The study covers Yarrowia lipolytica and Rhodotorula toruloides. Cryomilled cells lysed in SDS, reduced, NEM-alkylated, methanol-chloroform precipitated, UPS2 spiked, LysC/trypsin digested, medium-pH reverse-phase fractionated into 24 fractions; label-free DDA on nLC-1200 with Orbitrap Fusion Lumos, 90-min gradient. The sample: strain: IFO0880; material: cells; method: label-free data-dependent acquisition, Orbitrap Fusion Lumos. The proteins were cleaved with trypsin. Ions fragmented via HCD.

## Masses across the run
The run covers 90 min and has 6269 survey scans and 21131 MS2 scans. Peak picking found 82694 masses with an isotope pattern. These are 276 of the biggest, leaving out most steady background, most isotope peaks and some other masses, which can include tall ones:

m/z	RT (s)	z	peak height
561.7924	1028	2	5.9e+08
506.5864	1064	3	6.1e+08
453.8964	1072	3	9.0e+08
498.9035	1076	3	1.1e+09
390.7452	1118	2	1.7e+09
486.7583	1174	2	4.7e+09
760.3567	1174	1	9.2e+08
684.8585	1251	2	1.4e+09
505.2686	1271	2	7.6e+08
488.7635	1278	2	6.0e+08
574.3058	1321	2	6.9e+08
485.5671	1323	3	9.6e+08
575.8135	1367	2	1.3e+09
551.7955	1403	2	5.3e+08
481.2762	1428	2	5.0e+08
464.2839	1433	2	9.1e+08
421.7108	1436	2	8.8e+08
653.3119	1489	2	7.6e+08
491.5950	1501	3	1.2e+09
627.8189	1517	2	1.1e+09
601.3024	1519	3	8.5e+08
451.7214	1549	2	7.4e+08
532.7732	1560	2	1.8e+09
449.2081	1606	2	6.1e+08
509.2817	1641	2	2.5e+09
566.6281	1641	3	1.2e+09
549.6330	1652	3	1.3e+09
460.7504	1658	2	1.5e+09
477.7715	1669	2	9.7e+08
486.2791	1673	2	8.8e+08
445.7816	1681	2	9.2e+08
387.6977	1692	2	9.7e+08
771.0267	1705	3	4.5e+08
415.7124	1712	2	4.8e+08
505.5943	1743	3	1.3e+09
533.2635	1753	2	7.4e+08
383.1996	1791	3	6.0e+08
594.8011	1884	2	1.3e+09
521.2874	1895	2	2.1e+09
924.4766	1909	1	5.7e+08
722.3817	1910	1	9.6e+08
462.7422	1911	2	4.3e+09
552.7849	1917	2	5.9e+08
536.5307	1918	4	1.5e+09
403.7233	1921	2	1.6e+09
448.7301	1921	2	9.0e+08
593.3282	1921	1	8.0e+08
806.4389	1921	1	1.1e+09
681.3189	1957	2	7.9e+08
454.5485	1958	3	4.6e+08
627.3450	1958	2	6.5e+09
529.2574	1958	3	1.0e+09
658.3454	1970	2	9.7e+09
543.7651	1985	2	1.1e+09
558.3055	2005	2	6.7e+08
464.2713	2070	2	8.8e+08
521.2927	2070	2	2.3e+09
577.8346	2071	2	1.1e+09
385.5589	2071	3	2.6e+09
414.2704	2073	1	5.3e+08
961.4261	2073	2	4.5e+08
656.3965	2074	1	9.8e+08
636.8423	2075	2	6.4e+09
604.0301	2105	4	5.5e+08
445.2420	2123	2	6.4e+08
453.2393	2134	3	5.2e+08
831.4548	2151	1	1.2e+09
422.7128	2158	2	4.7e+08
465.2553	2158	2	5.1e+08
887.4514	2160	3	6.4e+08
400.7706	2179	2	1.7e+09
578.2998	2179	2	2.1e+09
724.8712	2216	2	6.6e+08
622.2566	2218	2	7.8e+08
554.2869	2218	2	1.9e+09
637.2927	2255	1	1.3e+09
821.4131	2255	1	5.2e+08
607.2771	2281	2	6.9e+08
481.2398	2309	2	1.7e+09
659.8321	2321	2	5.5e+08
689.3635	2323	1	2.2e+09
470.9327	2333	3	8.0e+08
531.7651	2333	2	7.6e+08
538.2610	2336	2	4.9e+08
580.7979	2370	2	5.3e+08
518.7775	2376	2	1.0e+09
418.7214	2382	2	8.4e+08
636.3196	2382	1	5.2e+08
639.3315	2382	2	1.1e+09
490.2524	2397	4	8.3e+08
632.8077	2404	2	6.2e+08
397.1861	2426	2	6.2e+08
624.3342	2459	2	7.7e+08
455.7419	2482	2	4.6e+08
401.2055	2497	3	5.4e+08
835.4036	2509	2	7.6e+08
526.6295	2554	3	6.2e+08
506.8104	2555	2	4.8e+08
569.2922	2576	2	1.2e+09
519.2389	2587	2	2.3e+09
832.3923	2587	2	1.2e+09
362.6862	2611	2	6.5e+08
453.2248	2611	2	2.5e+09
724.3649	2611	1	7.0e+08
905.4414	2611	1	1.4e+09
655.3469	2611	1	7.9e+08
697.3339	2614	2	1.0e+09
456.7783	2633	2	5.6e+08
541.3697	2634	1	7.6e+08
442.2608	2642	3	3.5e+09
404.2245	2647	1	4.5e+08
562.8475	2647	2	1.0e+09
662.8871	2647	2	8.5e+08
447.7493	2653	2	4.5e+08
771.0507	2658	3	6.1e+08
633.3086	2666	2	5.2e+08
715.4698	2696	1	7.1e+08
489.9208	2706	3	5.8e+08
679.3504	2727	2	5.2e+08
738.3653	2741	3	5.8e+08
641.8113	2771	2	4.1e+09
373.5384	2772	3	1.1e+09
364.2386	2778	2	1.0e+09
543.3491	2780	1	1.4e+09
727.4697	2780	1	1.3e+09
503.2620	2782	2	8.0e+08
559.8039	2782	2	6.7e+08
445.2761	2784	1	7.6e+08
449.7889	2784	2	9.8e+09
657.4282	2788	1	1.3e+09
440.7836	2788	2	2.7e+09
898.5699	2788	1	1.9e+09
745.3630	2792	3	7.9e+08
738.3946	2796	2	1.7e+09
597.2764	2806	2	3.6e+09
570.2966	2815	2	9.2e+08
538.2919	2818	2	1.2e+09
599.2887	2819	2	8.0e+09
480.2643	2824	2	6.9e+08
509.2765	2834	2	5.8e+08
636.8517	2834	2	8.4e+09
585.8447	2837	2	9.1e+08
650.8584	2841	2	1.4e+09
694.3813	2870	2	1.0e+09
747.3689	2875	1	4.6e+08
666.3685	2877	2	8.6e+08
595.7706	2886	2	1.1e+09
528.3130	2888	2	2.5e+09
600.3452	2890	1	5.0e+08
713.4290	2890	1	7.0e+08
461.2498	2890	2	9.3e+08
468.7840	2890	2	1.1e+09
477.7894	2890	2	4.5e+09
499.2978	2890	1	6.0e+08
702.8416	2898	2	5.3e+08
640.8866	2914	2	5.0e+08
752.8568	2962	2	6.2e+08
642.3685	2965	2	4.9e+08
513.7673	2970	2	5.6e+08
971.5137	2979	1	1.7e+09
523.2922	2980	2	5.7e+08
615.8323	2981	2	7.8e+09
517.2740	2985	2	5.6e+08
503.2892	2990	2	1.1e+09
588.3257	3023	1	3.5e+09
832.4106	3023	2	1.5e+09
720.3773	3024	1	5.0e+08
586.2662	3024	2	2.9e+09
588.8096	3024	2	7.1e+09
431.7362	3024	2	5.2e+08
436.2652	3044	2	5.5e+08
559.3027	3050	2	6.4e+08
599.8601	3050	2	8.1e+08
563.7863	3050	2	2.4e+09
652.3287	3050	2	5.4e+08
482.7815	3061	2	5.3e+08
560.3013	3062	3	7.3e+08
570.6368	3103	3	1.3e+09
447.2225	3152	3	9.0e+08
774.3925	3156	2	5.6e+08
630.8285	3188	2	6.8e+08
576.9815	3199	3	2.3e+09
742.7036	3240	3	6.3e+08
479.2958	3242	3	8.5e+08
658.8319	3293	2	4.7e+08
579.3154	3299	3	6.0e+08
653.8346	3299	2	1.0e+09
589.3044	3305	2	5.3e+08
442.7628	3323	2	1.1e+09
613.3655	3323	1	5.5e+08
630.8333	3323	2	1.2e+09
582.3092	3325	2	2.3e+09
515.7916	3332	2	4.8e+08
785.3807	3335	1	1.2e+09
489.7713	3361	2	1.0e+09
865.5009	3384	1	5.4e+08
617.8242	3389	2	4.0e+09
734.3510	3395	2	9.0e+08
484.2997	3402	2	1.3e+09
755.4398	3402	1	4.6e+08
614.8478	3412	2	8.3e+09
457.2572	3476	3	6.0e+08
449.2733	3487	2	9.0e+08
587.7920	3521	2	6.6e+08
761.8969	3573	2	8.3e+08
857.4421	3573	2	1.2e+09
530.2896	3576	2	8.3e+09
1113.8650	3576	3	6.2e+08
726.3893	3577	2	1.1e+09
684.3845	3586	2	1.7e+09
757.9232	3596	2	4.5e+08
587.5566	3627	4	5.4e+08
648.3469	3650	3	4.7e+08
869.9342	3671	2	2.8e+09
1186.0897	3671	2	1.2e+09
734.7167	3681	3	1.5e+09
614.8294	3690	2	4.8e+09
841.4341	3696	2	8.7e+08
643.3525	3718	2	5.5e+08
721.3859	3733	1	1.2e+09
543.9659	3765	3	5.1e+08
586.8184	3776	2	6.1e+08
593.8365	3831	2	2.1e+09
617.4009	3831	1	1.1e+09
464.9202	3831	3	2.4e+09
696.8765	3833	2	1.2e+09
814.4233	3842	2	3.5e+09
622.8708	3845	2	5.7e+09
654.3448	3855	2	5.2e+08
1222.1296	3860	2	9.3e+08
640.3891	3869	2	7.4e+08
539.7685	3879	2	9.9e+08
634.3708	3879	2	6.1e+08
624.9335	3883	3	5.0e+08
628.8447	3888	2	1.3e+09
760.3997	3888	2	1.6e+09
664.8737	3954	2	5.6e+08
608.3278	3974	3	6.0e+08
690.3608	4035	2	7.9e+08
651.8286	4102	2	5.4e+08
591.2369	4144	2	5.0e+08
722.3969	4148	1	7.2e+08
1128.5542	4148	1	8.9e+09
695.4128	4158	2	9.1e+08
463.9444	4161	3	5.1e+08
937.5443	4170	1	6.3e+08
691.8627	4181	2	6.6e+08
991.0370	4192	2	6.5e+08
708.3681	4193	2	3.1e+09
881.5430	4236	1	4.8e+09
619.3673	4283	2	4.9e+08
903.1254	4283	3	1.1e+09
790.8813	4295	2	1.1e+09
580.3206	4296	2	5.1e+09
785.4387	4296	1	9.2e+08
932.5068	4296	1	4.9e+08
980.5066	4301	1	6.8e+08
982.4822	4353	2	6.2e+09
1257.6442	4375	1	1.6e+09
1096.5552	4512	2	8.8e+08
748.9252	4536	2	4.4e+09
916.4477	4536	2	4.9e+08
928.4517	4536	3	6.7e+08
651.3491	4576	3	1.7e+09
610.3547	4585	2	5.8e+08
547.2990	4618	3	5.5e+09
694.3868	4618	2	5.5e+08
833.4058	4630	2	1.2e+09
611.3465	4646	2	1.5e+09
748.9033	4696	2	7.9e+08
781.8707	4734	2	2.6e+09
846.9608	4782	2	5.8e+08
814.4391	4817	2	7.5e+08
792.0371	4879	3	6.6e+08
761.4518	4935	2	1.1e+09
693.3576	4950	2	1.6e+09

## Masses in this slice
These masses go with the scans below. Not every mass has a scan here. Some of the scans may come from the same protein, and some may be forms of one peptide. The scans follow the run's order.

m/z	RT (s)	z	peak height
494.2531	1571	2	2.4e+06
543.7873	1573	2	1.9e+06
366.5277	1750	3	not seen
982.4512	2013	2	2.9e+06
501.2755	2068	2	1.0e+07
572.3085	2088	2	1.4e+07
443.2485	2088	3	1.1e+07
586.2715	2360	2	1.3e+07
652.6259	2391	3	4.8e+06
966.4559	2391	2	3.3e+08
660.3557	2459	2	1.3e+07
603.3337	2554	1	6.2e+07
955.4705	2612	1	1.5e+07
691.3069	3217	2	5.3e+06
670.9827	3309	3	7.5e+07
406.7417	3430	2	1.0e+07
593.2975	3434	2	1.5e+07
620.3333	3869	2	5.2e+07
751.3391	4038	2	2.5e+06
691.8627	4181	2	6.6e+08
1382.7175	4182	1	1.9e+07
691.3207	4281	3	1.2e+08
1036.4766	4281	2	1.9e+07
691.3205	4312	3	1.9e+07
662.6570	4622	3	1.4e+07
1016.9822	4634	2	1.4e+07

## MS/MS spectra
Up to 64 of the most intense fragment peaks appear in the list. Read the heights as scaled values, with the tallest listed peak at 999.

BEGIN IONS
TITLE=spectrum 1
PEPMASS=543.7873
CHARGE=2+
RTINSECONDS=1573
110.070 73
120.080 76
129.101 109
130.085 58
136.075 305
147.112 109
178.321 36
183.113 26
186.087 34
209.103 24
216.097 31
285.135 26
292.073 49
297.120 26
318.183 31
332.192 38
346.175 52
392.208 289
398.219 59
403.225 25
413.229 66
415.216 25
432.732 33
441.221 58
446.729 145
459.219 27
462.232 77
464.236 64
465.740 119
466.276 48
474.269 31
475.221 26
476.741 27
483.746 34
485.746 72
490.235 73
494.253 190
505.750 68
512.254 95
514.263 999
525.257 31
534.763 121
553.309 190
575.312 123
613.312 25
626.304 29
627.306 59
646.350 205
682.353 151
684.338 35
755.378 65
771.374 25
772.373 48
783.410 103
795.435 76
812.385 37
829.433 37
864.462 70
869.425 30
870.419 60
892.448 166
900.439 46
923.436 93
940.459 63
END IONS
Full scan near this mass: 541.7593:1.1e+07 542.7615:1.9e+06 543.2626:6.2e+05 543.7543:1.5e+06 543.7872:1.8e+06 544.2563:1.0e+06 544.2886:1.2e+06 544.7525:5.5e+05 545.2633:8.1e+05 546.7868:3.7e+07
Interpreted peaks: 147.112: y1, 332.192: y3, 403.225: y4, 474.269: y5, 575.312: y6, 646.350: y7, 783.410: y8, 392.208: y8++, 465.740: y9++, 494.253: y10++, 441.221: b4, 512.254: b5, 613.312: b6, 684.338: b7, 755.378: b8, 940.459: b10, 130.085: y1-NH3, 485.746: y10-NH3++, 923.436: b10-NH3, 129.101: a2, 413.229: a4, 110.070: imm. H, 120.080: imm. F
Rank 1: VGFHATAAGQK
Est. probability: 99%

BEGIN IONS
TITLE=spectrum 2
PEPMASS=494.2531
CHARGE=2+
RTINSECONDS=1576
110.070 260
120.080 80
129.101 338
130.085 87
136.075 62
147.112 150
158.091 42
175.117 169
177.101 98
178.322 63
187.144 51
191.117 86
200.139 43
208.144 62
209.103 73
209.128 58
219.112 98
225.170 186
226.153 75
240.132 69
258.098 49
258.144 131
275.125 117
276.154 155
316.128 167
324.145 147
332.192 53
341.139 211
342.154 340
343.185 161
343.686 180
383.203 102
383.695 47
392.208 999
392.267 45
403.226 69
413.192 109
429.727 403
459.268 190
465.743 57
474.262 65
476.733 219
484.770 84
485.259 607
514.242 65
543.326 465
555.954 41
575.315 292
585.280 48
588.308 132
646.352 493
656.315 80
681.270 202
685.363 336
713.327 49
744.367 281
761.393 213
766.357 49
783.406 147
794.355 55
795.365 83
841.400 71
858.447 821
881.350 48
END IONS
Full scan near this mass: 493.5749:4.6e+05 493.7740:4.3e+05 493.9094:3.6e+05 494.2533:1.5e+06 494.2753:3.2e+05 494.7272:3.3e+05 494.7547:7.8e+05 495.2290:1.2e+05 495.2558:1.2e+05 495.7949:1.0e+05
Relative to scan 1, the neutral mass is about 99.07 Da lighter. The peaks in common include scan 1's y3, y4, y5, y6, y7, y8, y8++ and y9++. Shifted by that mass: scan 1's b4 to 342.154 (b3 here), b5 to 413.192 (b4 here), b6 to 514.242 (b5 here), b7 to 585.280 (b6 here), b8 to 656.315 (b7 here).
Interpreted peaks: 147.112: y1, 332.192: y3, 403.226: y4, 474.262: y5, 575.315: y6, 646.352: y7, 783.406: y8, 392.208: y8++, 465.743: y9++, 342.154: b3, 413.192: b4, 514.242: b5, 585.280: b6, 656.315: b7, 713.327: b8, 841.400: b9, 129.101: y1-H2O, 130.085: y1-NH3, 258.144: y2-NH3, 383.203: y8-H2O++, 383.695: y8-NH3++, 324.145: b3-H2O, 177.101: a2, 110.070: imm. H, 120.080: imm. F
Rank 1: GFHATAAGQK
Est. probability: 99%

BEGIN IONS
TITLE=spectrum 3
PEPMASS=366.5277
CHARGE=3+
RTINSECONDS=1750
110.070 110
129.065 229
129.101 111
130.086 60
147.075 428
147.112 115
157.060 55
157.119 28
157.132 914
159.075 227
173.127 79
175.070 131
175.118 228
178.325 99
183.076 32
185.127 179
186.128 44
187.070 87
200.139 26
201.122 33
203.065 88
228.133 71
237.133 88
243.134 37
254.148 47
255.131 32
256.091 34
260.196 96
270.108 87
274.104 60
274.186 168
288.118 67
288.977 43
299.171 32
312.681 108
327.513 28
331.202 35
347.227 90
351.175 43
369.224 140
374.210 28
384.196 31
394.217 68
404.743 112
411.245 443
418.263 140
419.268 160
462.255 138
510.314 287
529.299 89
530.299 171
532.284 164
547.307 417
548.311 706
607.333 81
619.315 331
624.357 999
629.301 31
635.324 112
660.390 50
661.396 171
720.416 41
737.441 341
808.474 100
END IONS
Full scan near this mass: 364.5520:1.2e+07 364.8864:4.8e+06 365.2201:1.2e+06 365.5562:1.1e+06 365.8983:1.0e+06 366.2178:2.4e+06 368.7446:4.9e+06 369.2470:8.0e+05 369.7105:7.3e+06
Interpreted peaks: 175.118: y1, 274.186: y2, 411.245: y3, 510.314: y4, 624.357: y5, 312.681: y5++, 737.441: y6, 369.224: y6++, 808.474: y7, 404.743: y7++, 462.255: y8++, 175.070: b2, 394.217: y3-NH3, 607.333: y5-NH3, 720.416: y6-NH3, 157.060: b2-H2O, 147.075: a2, 157.132: AI-CO internal, 159.075: DA-CO internal, 185.127: AI internal, 187.070: DA internal, 200.139: IN-CO internal, 203.065: SD internal, 228.133: IN internal, 237.133: VH internal, 256.091: SDA-H2O internal, 274.104: SDA internal, 299.171: AIN internal, 351.175: NVH internal, 110.070: imm. H, 186.128: AI internal 13C
Rank 1: SSDAINVHVR
Est. probability: 99%

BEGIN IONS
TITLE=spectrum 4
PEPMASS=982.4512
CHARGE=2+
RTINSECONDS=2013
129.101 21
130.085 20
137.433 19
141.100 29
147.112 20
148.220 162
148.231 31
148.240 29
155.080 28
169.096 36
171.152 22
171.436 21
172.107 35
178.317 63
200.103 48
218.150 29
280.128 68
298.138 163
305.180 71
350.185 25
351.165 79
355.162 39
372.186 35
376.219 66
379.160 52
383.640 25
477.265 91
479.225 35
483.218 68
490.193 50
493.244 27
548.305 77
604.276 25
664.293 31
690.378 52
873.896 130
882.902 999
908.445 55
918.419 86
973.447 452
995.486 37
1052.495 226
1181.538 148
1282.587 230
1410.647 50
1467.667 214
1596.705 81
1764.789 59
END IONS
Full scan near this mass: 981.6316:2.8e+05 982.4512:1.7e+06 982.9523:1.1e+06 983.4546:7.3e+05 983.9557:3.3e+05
Interpreted peaks: 147.112: y1, 218.150: y2, 305.180: y3, 376.219: y4, 477.265: y5, 548.305: y6, 690.378: y8, 908.445: y9, 995.486: y10, 1052.495: y11, 1181.538: y12, 1282.587: y13, 1410.647: y14, 1467.667: y15, 1596.705: y16, 1764.789: y18, 882.902: y18++, 918.419: y19++, 200.103: b2, 129.101: y1-H2O, 130.085: y1-NH3, 873.896: y18-H2O++, 280.128: b3-NH3, 350.185: b4-H2O, 351.165: b4-NH3, 479.225: b5-H2O, 172.107: a2, 973.447: p-H2O++, 141.100: AP-CO internal, 169.096: AP internal, 298.138: PAE internal, 355.162: PAEG internal, 483.218: PAEGQ internal
Rank 1: QAPAEGQTEGSW[Dioxidation]AAATASAK
Est. probability: 90%

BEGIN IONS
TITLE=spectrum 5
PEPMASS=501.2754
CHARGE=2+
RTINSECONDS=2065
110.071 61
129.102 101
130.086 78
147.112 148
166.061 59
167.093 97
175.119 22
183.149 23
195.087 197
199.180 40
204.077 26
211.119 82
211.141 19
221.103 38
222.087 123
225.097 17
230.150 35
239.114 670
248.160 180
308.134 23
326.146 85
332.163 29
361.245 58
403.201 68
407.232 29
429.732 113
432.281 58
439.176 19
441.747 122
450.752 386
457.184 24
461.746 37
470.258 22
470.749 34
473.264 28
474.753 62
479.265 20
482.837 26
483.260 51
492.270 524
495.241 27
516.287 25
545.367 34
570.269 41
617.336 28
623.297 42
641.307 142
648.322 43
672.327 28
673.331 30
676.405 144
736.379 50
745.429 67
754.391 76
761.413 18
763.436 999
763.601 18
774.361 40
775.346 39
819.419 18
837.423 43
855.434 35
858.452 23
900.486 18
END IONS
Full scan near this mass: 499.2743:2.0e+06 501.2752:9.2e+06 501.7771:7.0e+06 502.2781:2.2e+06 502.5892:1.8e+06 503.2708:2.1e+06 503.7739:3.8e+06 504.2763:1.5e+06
Interpreted peaks: 147.112: y1, 248.160: y2, 361.245: y3, 432.281: y4, 545.367: y5, 676.405: y6, 763.436: y7, 450.752: y8++, 239.114: b2, 326.146: b3, 457.184: b4, 570.269: b5, 641.307: b6, 754.391: b7, 855.434: b8, 129.102: y1-H2O, 130.086: y1-NH3, 230.150: y2-H2O, 745.429: y7-H2O, 441.747: y8-H2O++, 221.103: b2-H2O, 308.134: b3-H2O, 439.176: b4-H2O, 623.297: b6-H2O, 736.379: b7-H2O, 837.423: b8-H2O, 211.119: a2, 492.270: p-H2O++, 225.097: HS internal, 332.163: SML internal, 403.201: SMLA internal, 110.071: imm. H
Rank 1: THSMLALTK
Est. probability: 99%

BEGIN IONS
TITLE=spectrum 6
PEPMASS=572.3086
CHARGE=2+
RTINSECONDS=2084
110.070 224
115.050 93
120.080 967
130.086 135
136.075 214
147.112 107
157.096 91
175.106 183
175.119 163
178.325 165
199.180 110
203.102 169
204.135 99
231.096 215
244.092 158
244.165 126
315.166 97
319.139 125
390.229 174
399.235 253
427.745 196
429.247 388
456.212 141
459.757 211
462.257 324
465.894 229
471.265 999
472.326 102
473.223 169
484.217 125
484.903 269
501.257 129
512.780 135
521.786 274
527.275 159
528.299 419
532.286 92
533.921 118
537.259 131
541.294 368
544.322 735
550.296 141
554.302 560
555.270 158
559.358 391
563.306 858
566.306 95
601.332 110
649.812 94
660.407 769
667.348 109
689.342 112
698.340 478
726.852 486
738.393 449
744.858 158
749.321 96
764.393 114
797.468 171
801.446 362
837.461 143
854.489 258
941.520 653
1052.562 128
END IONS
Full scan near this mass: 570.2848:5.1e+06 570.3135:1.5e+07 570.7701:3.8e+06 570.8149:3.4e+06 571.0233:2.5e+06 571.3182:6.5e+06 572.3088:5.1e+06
Interpreted peaks: 175.119: y1, 472.326: y4, 559.358: y5, 660.407: y6, 797.468: y7, 399.235: y7++, 854.489: y8, 427.745: y8++, 941.520: y9, 471.265: y9++, 521.786: y10++, 203.102: b2, 484.217: b5, 390.229: y7-H2O++, 837.461: y8-NH3, 462.257: y9-H2O++, 512.780: y10-H2O++, 175.106: a2, 563.306: p-H2O++, 110.070: imm. H
Rank 1: TTSGHTSLAIR
Est. probability: 99%

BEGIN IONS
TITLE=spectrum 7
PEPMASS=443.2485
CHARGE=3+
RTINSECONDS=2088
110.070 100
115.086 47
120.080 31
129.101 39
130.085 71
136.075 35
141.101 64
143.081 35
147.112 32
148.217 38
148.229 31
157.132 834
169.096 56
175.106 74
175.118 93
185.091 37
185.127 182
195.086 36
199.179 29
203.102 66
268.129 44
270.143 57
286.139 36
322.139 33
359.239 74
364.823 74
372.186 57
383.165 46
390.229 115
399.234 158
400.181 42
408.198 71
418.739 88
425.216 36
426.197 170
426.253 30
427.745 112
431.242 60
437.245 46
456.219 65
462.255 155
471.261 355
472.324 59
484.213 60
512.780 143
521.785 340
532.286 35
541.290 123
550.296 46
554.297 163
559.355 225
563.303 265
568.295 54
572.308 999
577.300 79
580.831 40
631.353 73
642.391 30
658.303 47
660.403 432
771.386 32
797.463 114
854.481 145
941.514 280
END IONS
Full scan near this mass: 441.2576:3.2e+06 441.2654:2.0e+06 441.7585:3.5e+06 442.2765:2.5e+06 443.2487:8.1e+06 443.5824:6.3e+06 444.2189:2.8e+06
Relative to scan 6, this peptide measures about 184.12 Da heavier. The two peak together, so the shorter may have broken off the longer in the ion source. The peaks in common include that scan's y6, y7, y7++, y8, y8++, y9, y9++ and y10++.
Interpreted peaks: 175.118: y1, 359.239: y3, 472.324: y4, 559.355: y5, 660.403: y6, 797.463: y7, 399.234: y7++, 854.481: y8, 427.745: y8++, 941.514: y9, 471.261: y9++, 521.785: y10++, 572.308: y11++, 185.127: b2, 642.391: y6-H2O, 390.229: y7-H2O++, 418.739: y8-H2O++, 462.255: y9-H2O++, 512.780: y10-H2O++, 563.303: y11-H2O++, 157.132: a2, 437.245: p-H2O+++, 175.106: TT-CO internal, 185.091: TT-H2O internal, 195.086: GH internal, 203.102: TT internal, 383.165: TSGH internal, 110.070: imm. H
Rank 1: AITTSGHTSLAIR
Est. probability: 99%

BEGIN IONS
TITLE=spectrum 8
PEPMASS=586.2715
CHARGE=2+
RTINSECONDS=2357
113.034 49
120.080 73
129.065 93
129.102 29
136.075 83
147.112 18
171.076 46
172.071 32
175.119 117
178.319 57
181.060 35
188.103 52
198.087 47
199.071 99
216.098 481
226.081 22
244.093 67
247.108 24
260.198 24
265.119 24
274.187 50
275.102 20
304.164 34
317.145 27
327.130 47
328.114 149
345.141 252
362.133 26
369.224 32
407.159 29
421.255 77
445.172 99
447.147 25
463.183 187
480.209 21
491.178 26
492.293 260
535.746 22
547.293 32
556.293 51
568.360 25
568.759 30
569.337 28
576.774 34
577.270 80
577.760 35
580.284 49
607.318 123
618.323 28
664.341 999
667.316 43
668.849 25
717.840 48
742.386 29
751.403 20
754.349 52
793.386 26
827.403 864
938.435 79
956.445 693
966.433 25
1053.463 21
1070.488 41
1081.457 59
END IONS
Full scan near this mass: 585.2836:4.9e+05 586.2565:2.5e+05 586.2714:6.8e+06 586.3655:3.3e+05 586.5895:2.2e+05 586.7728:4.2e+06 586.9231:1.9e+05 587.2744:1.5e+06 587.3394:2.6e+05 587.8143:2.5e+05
Interpreted peaks: 175.119: y1, 274.187: y2, 421.255: y3, 492.293: y4, 607.318: y5, 304.164: y5++, 664.341: y6, 827.403: y7, 956.445: y8, 1070.488: y9, 535.746: y9++, 216.098: b2, 345.141: b3, 938.435: y8-H2O, 1053.463: y9-NH3, 198.087: b2-H2O, 199.071: b2-NH3, 327.130: b3-H2O, 328.114: b3-NH3, 491.178: b4-NH3, 188.103: a2, 317.145: a3, 577.270: p-H2O++, 577.760: p-NH3++, 226.081: NE-H2O internal, 244.093: NE internal, 407.159: NEY internal, 120.080: imm. F, 136.075: imm. Y
Rank 1: TNEYGDAFVR
Est. probability: 99%

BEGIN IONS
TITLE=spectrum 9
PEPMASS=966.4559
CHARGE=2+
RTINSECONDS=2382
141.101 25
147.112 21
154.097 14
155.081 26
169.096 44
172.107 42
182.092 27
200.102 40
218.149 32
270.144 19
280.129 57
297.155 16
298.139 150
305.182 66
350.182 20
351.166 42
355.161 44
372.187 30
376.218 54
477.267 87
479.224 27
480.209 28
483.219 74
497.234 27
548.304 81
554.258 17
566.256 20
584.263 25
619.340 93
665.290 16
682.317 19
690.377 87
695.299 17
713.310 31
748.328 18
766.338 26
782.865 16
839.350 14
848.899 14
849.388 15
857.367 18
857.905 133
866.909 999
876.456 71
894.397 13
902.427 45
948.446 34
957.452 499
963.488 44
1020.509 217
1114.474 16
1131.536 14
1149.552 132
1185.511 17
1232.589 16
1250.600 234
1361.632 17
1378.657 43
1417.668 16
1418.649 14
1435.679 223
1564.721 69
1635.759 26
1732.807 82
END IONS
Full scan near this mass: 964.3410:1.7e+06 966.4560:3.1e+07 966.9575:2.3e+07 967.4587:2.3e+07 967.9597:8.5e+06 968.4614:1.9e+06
Relative to scan 4, the neutral mass is about 31.99 Da lighter. The peaks in common include scan 4's b2, y1, y2, y3, y4, y5, y6 and y8. Shifted by that mass: scan 4's y9 to 876.456, y10 to 963.488, y11 to 1020.509, y12 to 1149.552, y13 to 1250.600.
Interpreted peaks: 147.112: y1, 218.149: y2, 305.182: y3, 376.218: y4, 477.267: y5, 548.304: y6, 619.340: y7, 690.377: y8, 876.456: y9, 963.488: y10, 1020.509: y11, 1149.552: y12, 1250.600: y13, 1378.657: y14, 1435.679: y15, 1564.721: y16, 782.865: y16++, 1635.759: y17, 1732.807: y18, 866.909: y18++, 902.427: y19++, 200.102: b2, 297.155: b3, 497.234: b5, 554.258: b6, 682.317: b7, 1131.536: y12-H2O, 1232.589: y13-H2O, 1361.632: y14-NH3, 1417.668: y15-H2O, 1418.649: y15-NH3, 857.905: y18-H2O++, 182.092: b2-H2O, 280.129: b3-NH3, 350.182: b4-H2O, 351.166: b4-NH3, 479.224: b5-H2O, 480.209: b5-NH3, 665.290: b7-NH3, 766.338: b8-NH3, 894.397: b9-H2O, 172.107: a2, 957.452: p-H2O++, 141.101: AP-CO internal, 169.096: AP internal, 298.139: PAE internal, 355.161: PAEG internal, 483.219: PAEGQ internal, 584.263: PAEGQT internal
Rank 1: QAPAEGQTEGSWAAATASAK
Est. probability: 99%

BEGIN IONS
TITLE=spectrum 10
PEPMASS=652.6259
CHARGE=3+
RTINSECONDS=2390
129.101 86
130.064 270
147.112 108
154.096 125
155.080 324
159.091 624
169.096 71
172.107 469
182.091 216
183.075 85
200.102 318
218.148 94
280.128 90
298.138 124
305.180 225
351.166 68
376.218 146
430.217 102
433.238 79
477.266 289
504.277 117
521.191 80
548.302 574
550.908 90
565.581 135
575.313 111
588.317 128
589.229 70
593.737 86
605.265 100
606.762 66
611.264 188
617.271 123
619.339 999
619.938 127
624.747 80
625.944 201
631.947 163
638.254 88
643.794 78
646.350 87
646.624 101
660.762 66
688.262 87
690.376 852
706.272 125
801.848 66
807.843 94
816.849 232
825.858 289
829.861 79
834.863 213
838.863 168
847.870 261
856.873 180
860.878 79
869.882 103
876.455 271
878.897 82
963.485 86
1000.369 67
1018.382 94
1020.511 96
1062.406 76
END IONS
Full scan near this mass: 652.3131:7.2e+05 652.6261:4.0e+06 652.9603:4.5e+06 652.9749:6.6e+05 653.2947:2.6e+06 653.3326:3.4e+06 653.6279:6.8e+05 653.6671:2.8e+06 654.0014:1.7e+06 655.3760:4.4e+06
Against scan 9, this peptide measures about 23.96 Da heavier. The peaks in common include that scan's y4, y5, y6, y7, y8, y9, y10 and y11. Moved by the same mass: that scan's b5 to 521.191, b7 to 706.272.
Interpreted peaks: 147.112: y1, 218.148: y2, 305.180: y3, 376.218: y4, 477.266: y5, 548.302: y6, 619.339: y7, 690.376: y8, 876.455: y9, 963.485: y10, 1020.511: y11, 200.102: b2, 521.191: b5, 706.272: b7, 129.101: y1-H2O, 430.217: y9-NH3++, 869.882: y18-H2O++, 182.091: b2-H2O, 183.075: b2-NH3, 280.128: b3-NH3, 351.166: b4-NH3, 688.262: b7-H2O, 1062.406: b11-H2O, 172.107: a2, 646.624: p-H2O+++, 169.096: AP internal, 159.091: imm. W
Rank 1: QAPAEGQTEGSWAAATASAK + an aluminium ion in place of three protons (+23.958 Da) (site open)
Est. probability: 90%

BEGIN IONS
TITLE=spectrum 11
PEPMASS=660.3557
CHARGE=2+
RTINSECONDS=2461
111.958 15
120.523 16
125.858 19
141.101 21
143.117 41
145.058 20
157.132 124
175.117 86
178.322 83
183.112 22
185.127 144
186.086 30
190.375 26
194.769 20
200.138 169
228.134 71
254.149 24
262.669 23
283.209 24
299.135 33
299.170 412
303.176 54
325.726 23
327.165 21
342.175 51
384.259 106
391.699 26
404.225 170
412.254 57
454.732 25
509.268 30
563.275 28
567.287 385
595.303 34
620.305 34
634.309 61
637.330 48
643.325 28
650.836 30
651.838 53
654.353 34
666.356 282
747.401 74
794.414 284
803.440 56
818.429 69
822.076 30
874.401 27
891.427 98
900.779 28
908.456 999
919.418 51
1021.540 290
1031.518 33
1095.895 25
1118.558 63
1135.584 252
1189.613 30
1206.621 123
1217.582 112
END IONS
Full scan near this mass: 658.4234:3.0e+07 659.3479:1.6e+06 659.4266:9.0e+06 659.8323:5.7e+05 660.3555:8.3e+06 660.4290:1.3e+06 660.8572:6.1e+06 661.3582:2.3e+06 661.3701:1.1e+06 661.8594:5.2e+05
Interpreted peaks: 175.117: y1, 303.176: y2, 404.225: y3, 567.287: y4, 666.356: y5, 794.414: y6, 908.456: y7, 454.732: y7++, 1021.540: y8, 1135.584: y9, 1206.621: y10, 185.127: b2, 299.170: b3, 412.254: b4, 654.353: b6, 891.427: y7-NH3, 1118.558: y9-NH3, 595.303: y10-NH3++, 509.268: b5-NH3, 637.330: b6-NH3, 157.132: a2, 384.259: a4, 651.838: p-NH3++, 186.086: AN internal, 200.138: NI-CO internal, 228.134: NI internal, 342.175: NIN internal
Rank 1: IANINQVYTQR
Est. probability: 99%

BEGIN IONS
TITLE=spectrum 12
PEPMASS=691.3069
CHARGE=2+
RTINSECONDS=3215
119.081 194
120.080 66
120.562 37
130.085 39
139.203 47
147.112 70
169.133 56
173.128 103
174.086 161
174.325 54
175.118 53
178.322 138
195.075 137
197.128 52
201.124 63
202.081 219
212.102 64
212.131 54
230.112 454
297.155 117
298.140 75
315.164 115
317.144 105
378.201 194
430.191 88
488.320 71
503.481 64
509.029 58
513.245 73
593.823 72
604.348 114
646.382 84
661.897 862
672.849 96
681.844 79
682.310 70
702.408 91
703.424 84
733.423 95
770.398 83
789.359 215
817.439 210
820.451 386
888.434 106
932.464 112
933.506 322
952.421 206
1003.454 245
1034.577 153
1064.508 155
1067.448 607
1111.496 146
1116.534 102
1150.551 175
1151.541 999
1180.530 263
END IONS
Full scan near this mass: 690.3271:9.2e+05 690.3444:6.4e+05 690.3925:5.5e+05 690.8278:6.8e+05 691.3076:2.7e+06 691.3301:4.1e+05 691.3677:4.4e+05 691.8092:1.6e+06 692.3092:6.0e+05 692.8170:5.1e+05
Interpreted peaks: 147.112: y1, 789.359: y6, 952.421: y7, 1067.448: y8, 1180.530: y9, 202.081: b2, 315.164: b3, 430.191: b4, 130.085: y1-NH3, 1003.454: y8-CH4SO, 1116.534: y9-CH4SO, 297.155: b3-H2O, 298.140: b3-NH3, 174.086: a2, 120.080: imm. F
Rank 1: NSLDYFNM[Oxidation]AYK
Est. probability: 99%
Apparently also in the isolation window: ASSTTLSSSLASIR, charge 2, m/z 690.87; its peaks: 175.118: y1, 646.382: y6, 733.423: y7, 820.451: y8, 1034.577: y10

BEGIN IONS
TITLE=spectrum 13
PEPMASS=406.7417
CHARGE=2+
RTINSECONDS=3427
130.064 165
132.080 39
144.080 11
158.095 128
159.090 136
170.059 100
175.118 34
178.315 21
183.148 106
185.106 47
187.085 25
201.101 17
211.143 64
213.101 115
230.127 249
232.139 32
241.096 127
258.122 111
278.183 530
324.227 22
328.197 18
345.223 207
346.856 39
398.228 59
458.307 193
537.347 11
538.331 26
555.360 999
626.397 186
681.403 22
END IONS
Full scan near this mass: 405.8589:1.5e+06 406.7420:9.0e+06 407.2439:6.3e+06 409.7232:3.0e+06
Interpreted peaks: 175.118: y1, 232.139: y2, 345.223: y3, 458.307: y4, 555.360: y5, 278.183: y5++, 626.397: y6, 258.122: b2, 328.197: y3-NH3, 538.331: y5-NH3, 230.127: a2, 398.228: p-NH3++, 183.148: PL-CO internal, 211.143: PL internal, 324.227: PLL internal, 159.090: imm. W
Rank 1: WAPLLGR
Est. probability: 99%

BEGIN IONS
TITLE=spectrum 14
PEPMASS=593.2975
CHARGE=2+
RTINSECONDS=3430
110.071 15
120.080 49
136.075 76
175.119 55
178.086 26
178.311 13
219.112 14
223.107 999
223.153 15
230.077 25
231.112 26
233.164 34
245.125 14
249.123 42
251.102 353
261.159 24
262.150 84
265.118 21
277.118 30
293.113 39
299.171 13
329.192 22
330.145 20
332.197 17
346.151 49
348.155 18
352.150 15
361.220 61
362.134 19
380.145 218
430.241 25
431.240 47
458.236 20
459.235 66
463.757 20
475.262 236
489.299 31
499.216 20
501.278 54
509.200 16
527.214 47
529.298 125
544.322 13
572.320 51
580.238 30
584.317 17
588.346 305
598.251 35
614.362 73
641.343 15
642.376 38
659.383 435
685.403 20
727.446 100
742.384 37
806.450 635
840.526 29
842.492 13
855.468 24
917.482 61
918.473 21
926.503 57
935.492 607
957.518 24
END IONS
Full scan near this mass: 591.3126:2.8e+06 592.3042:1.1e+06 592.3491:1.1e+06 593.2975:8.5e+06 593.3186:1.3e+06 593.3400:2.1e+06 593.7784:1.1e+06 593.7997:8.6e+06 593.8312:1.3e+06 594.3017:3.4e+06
Interpreted peaks: 175.119: y1, 262.150: y2, 361.220: y3, 475.262: y4, 588.346: y5, 659.383: y6, 806.450: y7, 935.492: y8, 251.102: b2, 380.145: b3, 527.214: b4, 598.251: b5, 245.125: y2-NH3, 458.236: y4-NH3, 917.482: y8-H2O, 918.473: y8-NH3, 362.134: b3-H2O, 509.200: b4-H2O, 580.238: b5-H2O, 223.107: a2, 352.150: a3, 499.216: a4, 219.112: FA internal, 249.123: EF-CO internal, 265.118: YE-CO internal, 277.118: EF internal, 293.113: YE internal, 299.171: ALN internal, 330.145: EFA-H2O internal, 332.197: FAL internal, 348.155: EFA internal, 120.080: imm. F, 136.075: imm. Y
Rank 1: SYEFALNVSR
Est. probability: 99%

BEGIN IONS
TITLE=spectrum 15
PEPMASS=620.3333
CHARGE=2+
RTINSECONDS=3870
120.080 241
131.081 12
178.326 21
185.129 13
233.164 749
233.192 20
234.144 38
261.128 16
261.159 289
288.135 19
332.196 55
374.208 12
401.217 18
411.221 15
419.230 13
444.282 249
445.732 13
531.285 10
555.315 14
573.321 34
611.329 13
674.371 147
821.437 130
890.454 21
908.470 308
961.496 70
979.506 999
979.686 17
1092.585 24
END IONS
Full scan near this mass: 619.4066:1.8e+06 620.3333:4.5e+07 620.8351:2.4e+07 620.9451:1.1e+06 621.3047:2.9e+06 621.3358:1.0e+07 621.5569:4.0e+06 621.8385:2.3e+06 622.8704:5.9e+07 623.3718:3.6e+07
Interpreted peaks: 234.144: y2, 444.282: y4, 573.321: y5, 674.371: y6, 821.437: y7, 411.221: y7++, 908.470: y8, 979.506: y9, 1092.585: y10, 261.159: b2, 332.196: b3, 419.230: b4, 555.315: y5-H2O, 890.454: y8-H2O, 445.732: y8-H2O++, 961.496: y9-H2O, 401.217: b4-H2O, 233.164: a2, 611.329: p-H2O++, 185.129: IA internal, 120.080: imm. F
Rank 1: FIASFTEPLSK
Est. probability: 99%

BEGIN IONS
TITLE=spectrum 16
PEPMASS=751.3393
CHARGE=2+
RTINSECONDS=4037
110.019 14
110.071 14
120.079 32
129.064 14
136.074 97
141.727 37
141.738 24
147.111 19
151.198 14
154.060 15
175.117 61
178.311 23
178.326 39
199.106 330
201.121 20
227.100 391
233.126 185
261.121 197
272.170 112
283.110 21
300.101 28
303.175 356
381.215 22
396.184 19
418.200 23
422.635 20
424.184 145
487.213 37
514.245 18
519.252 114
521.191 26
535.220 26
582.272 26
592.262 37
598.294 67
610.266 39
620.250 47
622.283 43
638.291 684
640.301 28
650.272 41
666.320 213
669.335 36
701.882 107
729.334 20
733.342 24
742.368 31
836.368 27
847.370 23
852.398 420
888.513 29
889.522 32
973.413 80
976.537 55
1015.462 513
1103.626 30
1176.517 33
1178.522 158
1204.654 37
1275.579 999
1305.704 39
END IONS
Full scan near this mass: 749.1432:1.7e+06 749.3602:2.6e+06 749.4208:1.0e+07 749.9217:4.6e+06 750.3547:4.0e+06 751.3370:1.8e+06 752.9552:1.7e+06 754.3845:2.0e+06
Interpreted peaks: 175.117: y1, 303.175: y2, 418.200: y3, 519.252: y4, 666.320: y5, 852.398: y6, 1015.462: y7, 1178.522: y8, 1275.579: y9, 638.291: y9++, 227.100: b2, 487.213: b4, 650.272: b5, 836.368: b6, 199.106: a2, 622.283: a5, 233.126: PY-CO internal, 261.121: PY internal, 424.184: PYY internal, 610.266: PYYW internal, 120.079: imm. F, 136.074: imm. Y
Rank 1: PEPYYWFTDQR
Est. probability: 99%

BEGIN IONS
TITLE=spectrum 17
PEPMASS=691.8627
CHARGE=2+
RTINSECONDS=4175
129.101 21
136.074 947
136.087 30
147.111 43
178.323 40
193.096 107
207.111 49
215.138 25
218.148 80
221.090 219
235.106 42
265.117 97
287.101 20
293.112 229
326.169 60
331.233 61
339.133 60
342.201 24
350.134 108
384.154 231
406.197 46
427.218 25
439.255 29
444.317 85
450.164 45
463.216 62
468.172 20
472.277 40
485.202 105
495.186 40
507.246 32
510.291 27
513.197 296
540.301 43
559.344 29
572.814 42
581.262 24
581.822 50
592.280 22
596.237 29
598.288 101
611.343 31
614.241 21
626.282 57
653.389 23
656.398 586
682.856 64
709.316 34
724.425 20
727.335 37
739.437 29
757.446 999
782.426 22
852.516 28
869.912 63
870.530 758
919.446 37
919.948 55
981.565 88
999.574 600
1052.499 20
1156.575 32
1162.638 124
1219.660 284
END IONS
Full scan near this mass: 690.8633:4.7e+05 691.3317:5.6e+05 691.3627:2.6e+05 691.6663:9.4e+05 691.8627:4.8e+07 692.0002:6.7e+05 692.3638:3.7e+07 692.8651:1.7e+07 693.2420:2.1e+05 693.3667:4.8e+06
Interpreted peaks: 147.111: y1, 218.148: y2, 331.233: y3, 444.317: y4, 559.344: y5, 656.398: y6, 757.446: y7, 870.530: y8, 999.574: y9, 1162.638: y10, 581.822: y10++, 1219.660: y11, 221.090: b2, 384.154: b3, 513.197: b4, 626.282: b5, 727.335: b6, 1052.499: b9, 129.101: y1-H2O, 739.437: y7-H2O, 852.516: y8-H2O, 981.565: y9-H2O, 572.814: y10-H2O++, 495.186: b4-H2O, 709.316: b6-H2O, 193.096: a2, 485.202: a4, 598.288: a5, 682.856: p-H2O++, 215.138: IT internal, 265.117: YE-CO internal, 293.112: YE internal, 326.169: PDL internal, 342.201: DLL internal, 350.134: GYE internal, 406.197: YEI internal, 427.218: ITPD internal, 439.255: PDLL internal, 463.216: GYEI internal, 507.246: YEIT internal, 510.291: PDLLA internal, 136.074: imm. Y
Rank 1: YGYEITPDLLAK
Est. probability: 99%

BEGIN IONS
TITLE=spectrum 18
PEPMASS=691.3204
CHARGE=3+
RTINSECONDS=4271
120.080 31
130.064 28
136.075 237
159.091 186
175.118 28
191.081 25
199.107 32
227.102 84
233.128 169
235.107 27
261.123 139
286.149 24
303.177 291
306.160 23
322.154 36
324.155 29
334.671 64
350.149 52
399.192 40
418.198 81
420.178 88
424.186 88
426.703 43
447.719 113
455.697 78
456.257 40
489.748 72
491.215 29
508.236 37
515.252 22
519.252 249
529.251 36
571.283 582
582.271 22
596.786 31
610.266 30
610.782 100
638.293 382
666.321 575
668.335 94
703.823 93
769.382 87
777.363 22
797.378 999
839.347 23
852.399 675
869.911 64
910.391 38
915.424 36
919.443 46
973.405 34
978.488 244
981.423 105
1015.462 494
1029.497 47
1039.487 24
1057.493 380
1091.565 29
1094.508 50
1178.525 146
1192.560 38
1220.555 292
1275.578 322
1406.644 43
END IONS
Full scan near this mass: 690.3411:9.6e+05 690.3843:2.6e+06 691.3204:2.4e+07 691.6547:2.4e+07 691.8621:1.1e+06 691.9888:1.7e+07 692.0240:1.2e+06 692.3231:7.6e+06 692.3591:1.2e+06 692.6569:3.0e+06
Against scan 16, the neutral mass is about 570.28 Da heavier. Shared peaks include that scan's y2, y4, y5, y6, y7, y8, y9 and y9++. Moved by the same mass: that scan's b2 to 797.378 (b7 here), b4 to 1057.493 (b9 here), b5 to 1220.555 (b10 here), b6 to 1406.644 (b11 here).
Interpreted peaks: 175.118: y1, 303.177: y2, 519.252: y4, 666.321: y5, 852.399: y6, 426.703: y6++, 1015.462: y7, 508.236: y7++, 1178.525: y8, 1275.578: y9, 638.293: y9++, 286.149: b2, 456.257: b4, 571.283: b5, 668.335: b6, 334.671: b6++, 797.378: b7, 399.192: b7++, 447.719: b8++, 1057.493: b9, 529.251: b9++, 1220.555: b10, 610.782: b10++, 1406.644: b11, 703.823: b11++, 777.363: b12++, 1039.487: b9-H2O, 769.382: a7, 1029.497: a9, 1192.560: a10, 199.107: PE-CO internal, 227.102: PE internal, 233.128: PY-CO internal, 261.123: PY internal, 322.154: YW-CO internal, 324.155: PEP internal, 350.149: YW internal, 424.186: PYY internal, 610.266: PYYW internal, 120.080: imm. F, 136.075: imm. Y, 159.091: imm. W
Rank 1: REGIDPEPYYWFTDQR
Est. probability: 99%

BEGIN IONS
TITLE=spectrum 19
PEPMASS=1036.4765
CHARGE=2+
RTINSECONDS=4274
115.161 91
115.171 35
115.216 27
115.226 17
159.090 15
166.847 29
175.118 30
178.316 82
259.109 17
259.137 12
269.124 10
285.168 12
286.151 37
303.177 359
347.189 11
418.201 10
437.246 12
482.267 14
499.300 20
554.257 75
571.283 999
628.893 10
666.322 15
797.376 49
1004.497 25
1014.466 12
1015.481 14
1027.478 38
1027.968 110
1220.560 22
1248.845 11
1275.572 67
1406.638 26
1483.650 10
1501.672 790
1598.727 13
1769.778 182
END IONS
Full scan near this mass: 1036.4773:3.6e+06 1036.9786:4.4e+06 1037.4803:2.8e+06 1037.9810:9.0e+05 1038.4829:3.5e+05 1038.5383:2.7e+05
The same neutral mass as scan 18, at another charge and at about the same time. Recurring here: that scan's b5, b7, b10, b11, y1, y2, y5 and y9.
Interpreted peaks: 175.118: y1, 303.177: y2, 418.201: y3, 666.322: y5, 1275.572: y9, 1501.672: y11, 286.151: b2, 571.283: b5, 797.376: b7, 1220.560: b10, 1406.638: b11, 1769.778: b14, 285.168: y2-H2O, 1483.650: y11-H2O, 269.124: b2-NH3, 554.257: b5-NH3, 1027.478: p-H2O++, 1027.968: p-NH3++, 159.090: imm. W
Rank 1: REGIDPEPYYWFTDQR
Est. probability: 99%

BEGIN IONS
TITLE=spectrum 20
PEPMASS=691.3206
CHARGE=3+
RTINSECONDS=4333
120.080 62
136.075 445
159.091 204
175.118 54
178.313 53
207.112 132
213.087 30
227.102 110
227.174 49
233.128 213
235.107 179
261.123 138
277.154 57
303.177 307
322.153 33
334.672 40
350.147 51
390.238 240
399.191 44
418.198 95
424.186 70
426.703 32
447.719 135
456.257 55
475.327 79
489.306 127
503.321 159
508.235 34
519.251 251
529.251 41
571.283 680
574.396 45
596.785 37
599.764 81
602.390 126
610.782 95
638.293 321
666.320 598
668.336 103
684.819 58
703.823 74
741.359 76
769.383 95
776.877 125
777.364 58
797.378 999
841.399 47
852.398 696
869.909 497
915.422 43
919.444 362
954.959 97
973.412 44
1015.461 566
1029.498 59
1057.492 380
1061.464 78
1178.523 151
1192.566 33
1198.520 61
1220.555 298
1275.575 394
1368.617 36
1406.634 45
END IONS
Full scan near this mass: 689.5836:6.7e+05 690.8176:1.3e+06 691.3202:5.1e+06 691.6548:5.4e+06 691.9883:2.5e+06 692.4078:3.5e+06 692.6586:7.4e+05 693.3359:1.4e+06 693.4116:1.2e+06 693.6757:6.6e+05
The same precursor as scan 18. Shared peaks include that scan's y5, y6, y6++, y7, y7++, y8, y9 and y9++.
Interpreted peaks: 175.118: y1, 303.177: y2, 519.251: y4, 666.320: y5, 852.398: y6, 426.703: y6++, 1015.461: y7, 508.235: y7++, 1178.523: y8, 1275.575: y9, 638.293: y9++, 456.257: b4, 571.283: b5, 668.336: b6, 334.672: b6++, 797.378: b7, 399.191: b7++, 447.719: b8++, 1057.492: b9, 529.251: b9++, 1220.555: b10, 610.782: b10++, 1406.634: b11, 703.823: b11++, 769.383: a7, 1029.498: a9, 1192.566: a10, 213.087: DP internal, 227.102: PE internal, 233.128: PY-CO internal, 261.123: PY internal, 322.153: YW-CO internal, 350.147: YW internal, 424.186: PYY internal, 120.080: imm. F, 136.075: imm. Y, 159.091: imm. W
Rank 1: REGIDPEPYYWFTDQR
Est. probability: 99%

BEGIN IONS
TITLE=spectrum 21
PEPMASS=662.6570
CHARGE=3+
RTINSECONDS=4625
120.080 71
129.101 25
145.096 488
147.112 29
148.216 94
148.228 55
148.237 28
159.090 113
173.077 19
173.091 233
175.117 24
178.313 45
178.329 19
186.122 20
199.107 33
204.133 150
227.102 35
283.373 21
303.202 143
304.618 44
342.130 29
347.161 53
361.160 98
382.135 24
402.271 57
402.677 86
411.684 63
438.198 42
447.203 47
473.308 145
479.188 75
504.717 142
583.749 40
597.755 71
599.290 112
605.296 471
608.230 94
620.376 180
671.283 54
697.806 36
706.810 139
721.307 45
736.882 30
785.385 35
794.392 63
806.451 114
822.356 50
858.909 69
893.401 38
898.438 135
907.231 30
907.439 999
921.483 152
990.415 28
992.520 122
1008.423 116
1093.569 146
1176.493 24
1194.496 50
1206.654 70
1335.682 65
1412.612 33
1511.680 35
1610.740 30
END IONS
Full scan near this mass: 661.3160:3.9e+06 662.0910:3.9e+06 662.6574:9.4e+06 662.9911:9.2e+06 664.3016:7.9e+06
Interpreted peaks: 147.112: y1, 204.133: y2, 303.202: y3, 402.271: y4, 473.308: y5, 620.376: y6, 806.451: y7, 921.483: y8, 992.520: y9, 1093.569: y10, 1206.654: y11, 1335.682: y12, 736.882: y13++, 794.392: y14++, 858.909: y15++, 907.439: y16++, 605.296: y16+++, 173.091: b2, 893.401: b8, 447.203: b8++, 129.101: y1-H2O, 186.122: y2-H2O, 785.385: y14-H2O++, 898.438: y16-H2O++, 438.198: b8-H2O++, 145.096: a2, 199.107: PE-CO internal, 227.102: PE internal, 342.130: PEN[Deamidated] internal, 382.135: EN[Deamidated]H internal, 479.188: PEN[Deamidated]H internal, 608.230: PEN[Deamidated]HE internal, 120.080: imm. F, 159.090: imm. W
Rank 1: TAPEN[Deamidated]HELTADWFAVVGK
Est. probability: 98%

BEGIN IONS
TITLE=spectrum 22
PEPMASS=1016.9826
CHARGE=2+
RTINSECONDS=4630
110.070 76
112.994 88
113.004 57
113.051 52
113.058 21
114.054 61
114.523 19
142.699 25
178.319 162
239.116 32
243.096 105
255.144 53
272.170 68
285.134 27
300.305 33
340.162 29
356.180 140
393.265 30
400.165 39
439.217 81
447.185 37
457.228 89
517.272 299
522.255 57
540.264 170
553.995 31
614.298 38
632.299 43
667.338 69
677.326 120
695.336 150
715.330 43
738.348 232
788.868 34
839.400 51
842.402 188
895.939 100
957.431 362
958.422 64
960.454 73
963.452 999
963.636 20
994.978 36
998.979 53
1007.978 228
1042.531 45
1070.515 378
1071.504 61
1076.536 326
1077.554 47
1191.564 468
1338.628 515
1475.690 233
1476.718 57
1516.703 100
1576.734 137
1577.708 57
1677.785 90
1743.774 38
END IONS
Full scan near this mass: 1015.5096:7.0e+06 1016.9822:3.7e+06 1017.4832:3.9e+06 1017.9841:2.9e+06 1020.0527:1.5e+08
Interpreted peaks: 272.170: y2, 517.272: y5, 632.299: y6, 963.452: y9, 1076.536: y10, 1191.564: y11, 1338.628: y12, 1475.690: y13, 738.348: y13++, 1576.734: y14, 788.868: y14++, 1677.785: y15, 839.400: y15++, 895.939: y16++, 960.454: y17++, 114.054: b1, 243.096: b2, 356.180: b3, 457.228: b4, 695.336: b6, 842.402: b7, 957.431: b8, 1070.515: b9, 1516.703: b13, 255.144: y2-NH3, 439.217: b4-H2O, 540.264: b5-H2O, 677.326: b6-H2O, 1743.774: b16-H2O, 667.338: a6, 1007.978: p-H2O++, 239.116: TH internal, 285.134: HF internal, 340.162: TTH internal, 447.185: PYAD internal, 110.070: imm. H
Rank 1: [Acetyl]-AELTTHFDIPYADASSPR
Est. probability: 99%

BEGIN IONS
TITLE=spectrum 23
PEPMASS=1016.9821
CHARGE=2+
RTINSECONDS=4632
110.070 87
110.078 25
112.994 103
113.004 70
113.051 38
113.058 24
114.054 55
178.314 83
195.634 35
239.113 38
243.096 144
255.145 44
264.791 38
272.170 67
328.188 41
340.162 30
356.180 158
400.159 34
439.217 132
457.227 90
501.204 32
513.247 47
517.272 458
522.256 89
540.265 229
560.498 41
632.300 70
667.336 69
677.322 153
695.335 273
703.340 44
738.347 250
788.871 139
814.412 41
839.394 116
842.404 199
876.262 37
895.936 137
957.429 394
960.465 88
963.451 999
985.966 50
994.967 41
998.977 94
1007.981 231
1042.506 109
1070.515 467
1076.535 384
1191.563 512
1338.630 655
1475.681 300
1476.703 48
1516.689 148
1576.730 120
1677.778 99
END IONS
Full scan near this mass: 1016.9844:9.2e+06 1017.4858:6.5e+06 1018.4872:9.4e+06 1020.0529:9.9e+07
Same precursor as scan 22 and at about the same time. The peaks in common include scan 22's y13, y13++, y14, y14++, y15, y15++, y16++ and y17++.
Interpreted peaks: 272.170: y2, 517.272: y5, 632.300: y6, 703.340: y7, 963.451: y9, 1076.535: y10, 1191.563: y11, 1338.630: y12, 1475.681: y13, 738.347: y13++, 1576.730: y14, 788.871: y14++, 1677.778: y15, 839.394: y15++, 895.936: y16++, 960.465: y17++, 114.054: b1, 243.096: b2, 356.180: b3, 457.227: b4, 695.335: b6, 842.404: b7, 957.429: b8, 1070.515: b9, 1516.689: b13, 255.145: y2-NH3, 439.217: b4-H2O, 540.265: b5-H2O, 677.322: b6-H2O, 328.188: a3, 667.336: a6, 814.412: a7, 1007.981: p-H2O++, 239.113: TH internal, 340.162: TTH internal, 400.159: HFD internal, 513.247: HFDI internal, 110.070: imm. H
Rank 1: [Acetyl]-AELTTHFDIPYADASSPR
Est. probability: 99%

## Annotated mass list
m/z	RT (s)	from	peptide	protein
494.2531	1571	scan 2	GFHATAAGQK	Proteasome subunit alpha type (A0A061B9G7)
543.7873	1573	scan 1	VGFHATAAGQK	Proteasome subunit alpha type (A0A061B9G7)
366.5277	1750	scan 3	SSDAINVHVR	Molybdopterin biosynthesis protein MoeA (A0A511KFG9)
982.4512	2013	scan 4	QAPAEGQTEGSW[Dioxidation]AAATASAK	a variant or close relative of Molybdopterin biosynthesis protein MoeA (A0A511KFG9)
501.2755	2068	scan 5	THSMLALTK	vesicle-fusing ATPase (A0A511KFC3)
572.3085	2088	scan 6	TTSGHTSLAIR	Proteasome subunit alpha type (A0A061B9G7)
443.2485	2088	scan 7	AITTSGHTSLAIR	Proteasome subunit alpha type (A0A061B9G7)
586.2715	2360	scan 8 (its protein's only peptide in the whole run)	TNEYGDAFVR	U6 snRNA-associated Sm-like protein LSm6 (A0A0K3CQQ2) (rests on one peptide)
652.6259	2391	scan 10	QAPAEGQTEGSWAAATASAK with an aluminium ion in place of three protons (+23.958 Da) (unlocalised)	a variant or close relative of Molybdopterin biosynthesis protein MoeA (A0A511KFG9)
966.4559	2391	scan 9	QAPAEGQTEGSWAAATASAK	a variant or close relative of Molybdopterin biosynthesis protein MoeA (A0A511KFG9)
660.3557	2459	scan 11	IANINQVYTQR	Proteasome subunit alpha type (A0A061B9G7)
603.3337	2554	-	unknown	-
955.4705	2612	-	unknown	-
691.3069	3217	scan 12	NSLDYFNM[Oxidation]AYK	vesicle-fusing ATPase (A0A511KFC3)
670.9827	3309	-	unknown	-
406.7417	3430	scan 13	WAPLLGR	a variant or close relative of vesicle-fusing ATPase (A0A511KFC3)
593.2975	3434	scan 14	SYEFALNVSR	vesicle-fusing ATPase (A0A511KFC3)
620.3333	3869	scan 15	FIASFTEPLSK	vesicle-fusing ATPase (A0A511KFC3)
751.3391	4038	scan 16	PEPYYWFTDQR	Molybdopterin biosynthesis protein MoeA (A0A511KFG9)
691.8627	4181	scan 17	YGYEITPDLLAK	Proteasome subunit alpha type (A0A061B9G7)
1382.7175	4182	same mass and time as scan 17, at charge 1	YGYEITPDLLAK	Proteasome subunit alpha type (A0A061B9G7)
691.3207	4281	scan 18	REGIDPEPYYWFTDQR	Molybdopterin biosynthesis protein MoeA (A0A511KFG9)
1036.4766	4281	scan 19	REGIDPEPYYWFTDQR	Molybdopterin biosynthesis protein MoeA (A0A511KFG9)
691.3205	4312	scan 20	REGIDPEPYYWFTDQR	Molybdopterin biosynthesis protein MoeA (A0A511KFG9)
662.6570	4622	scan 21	TAPEN[Deamidated]HELTADWFAVVGK	Molybdopterin biosynthesis protein MoeA (A0A511KFG9)
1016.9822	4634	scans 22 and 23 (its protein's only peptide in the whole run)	[Acetyl]-AELTTHFDIPYADASSPR	FGENESH: predicted gene_6.278 protein (A0A0K3CG47) (rests on one peptide)

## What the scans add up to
- Scans 1, 2, 6, 7, 11 and 17: 6 peptides of Proteasome subunit alpha type (RHTO0S_08e02960g, A0A061B9G7). These scans cover residues 28-40, 102-113, 115-125 and 158-168 of its 248 residues.
- Scans 3, 4, 9, 10, 16, 18, 19, 20 and 21: 5 peptides of Molybdopterin biosynthesis protein MoeA (Rt10032_c06g2693, A0A511KFG9) or of its close relatives.
- Scans 5, 12, 13, 14 and 15: 5 peptides of vesicle-fusing ATPase (Rt10032_c07g3090, A0A511KFC3) or of its close relatives.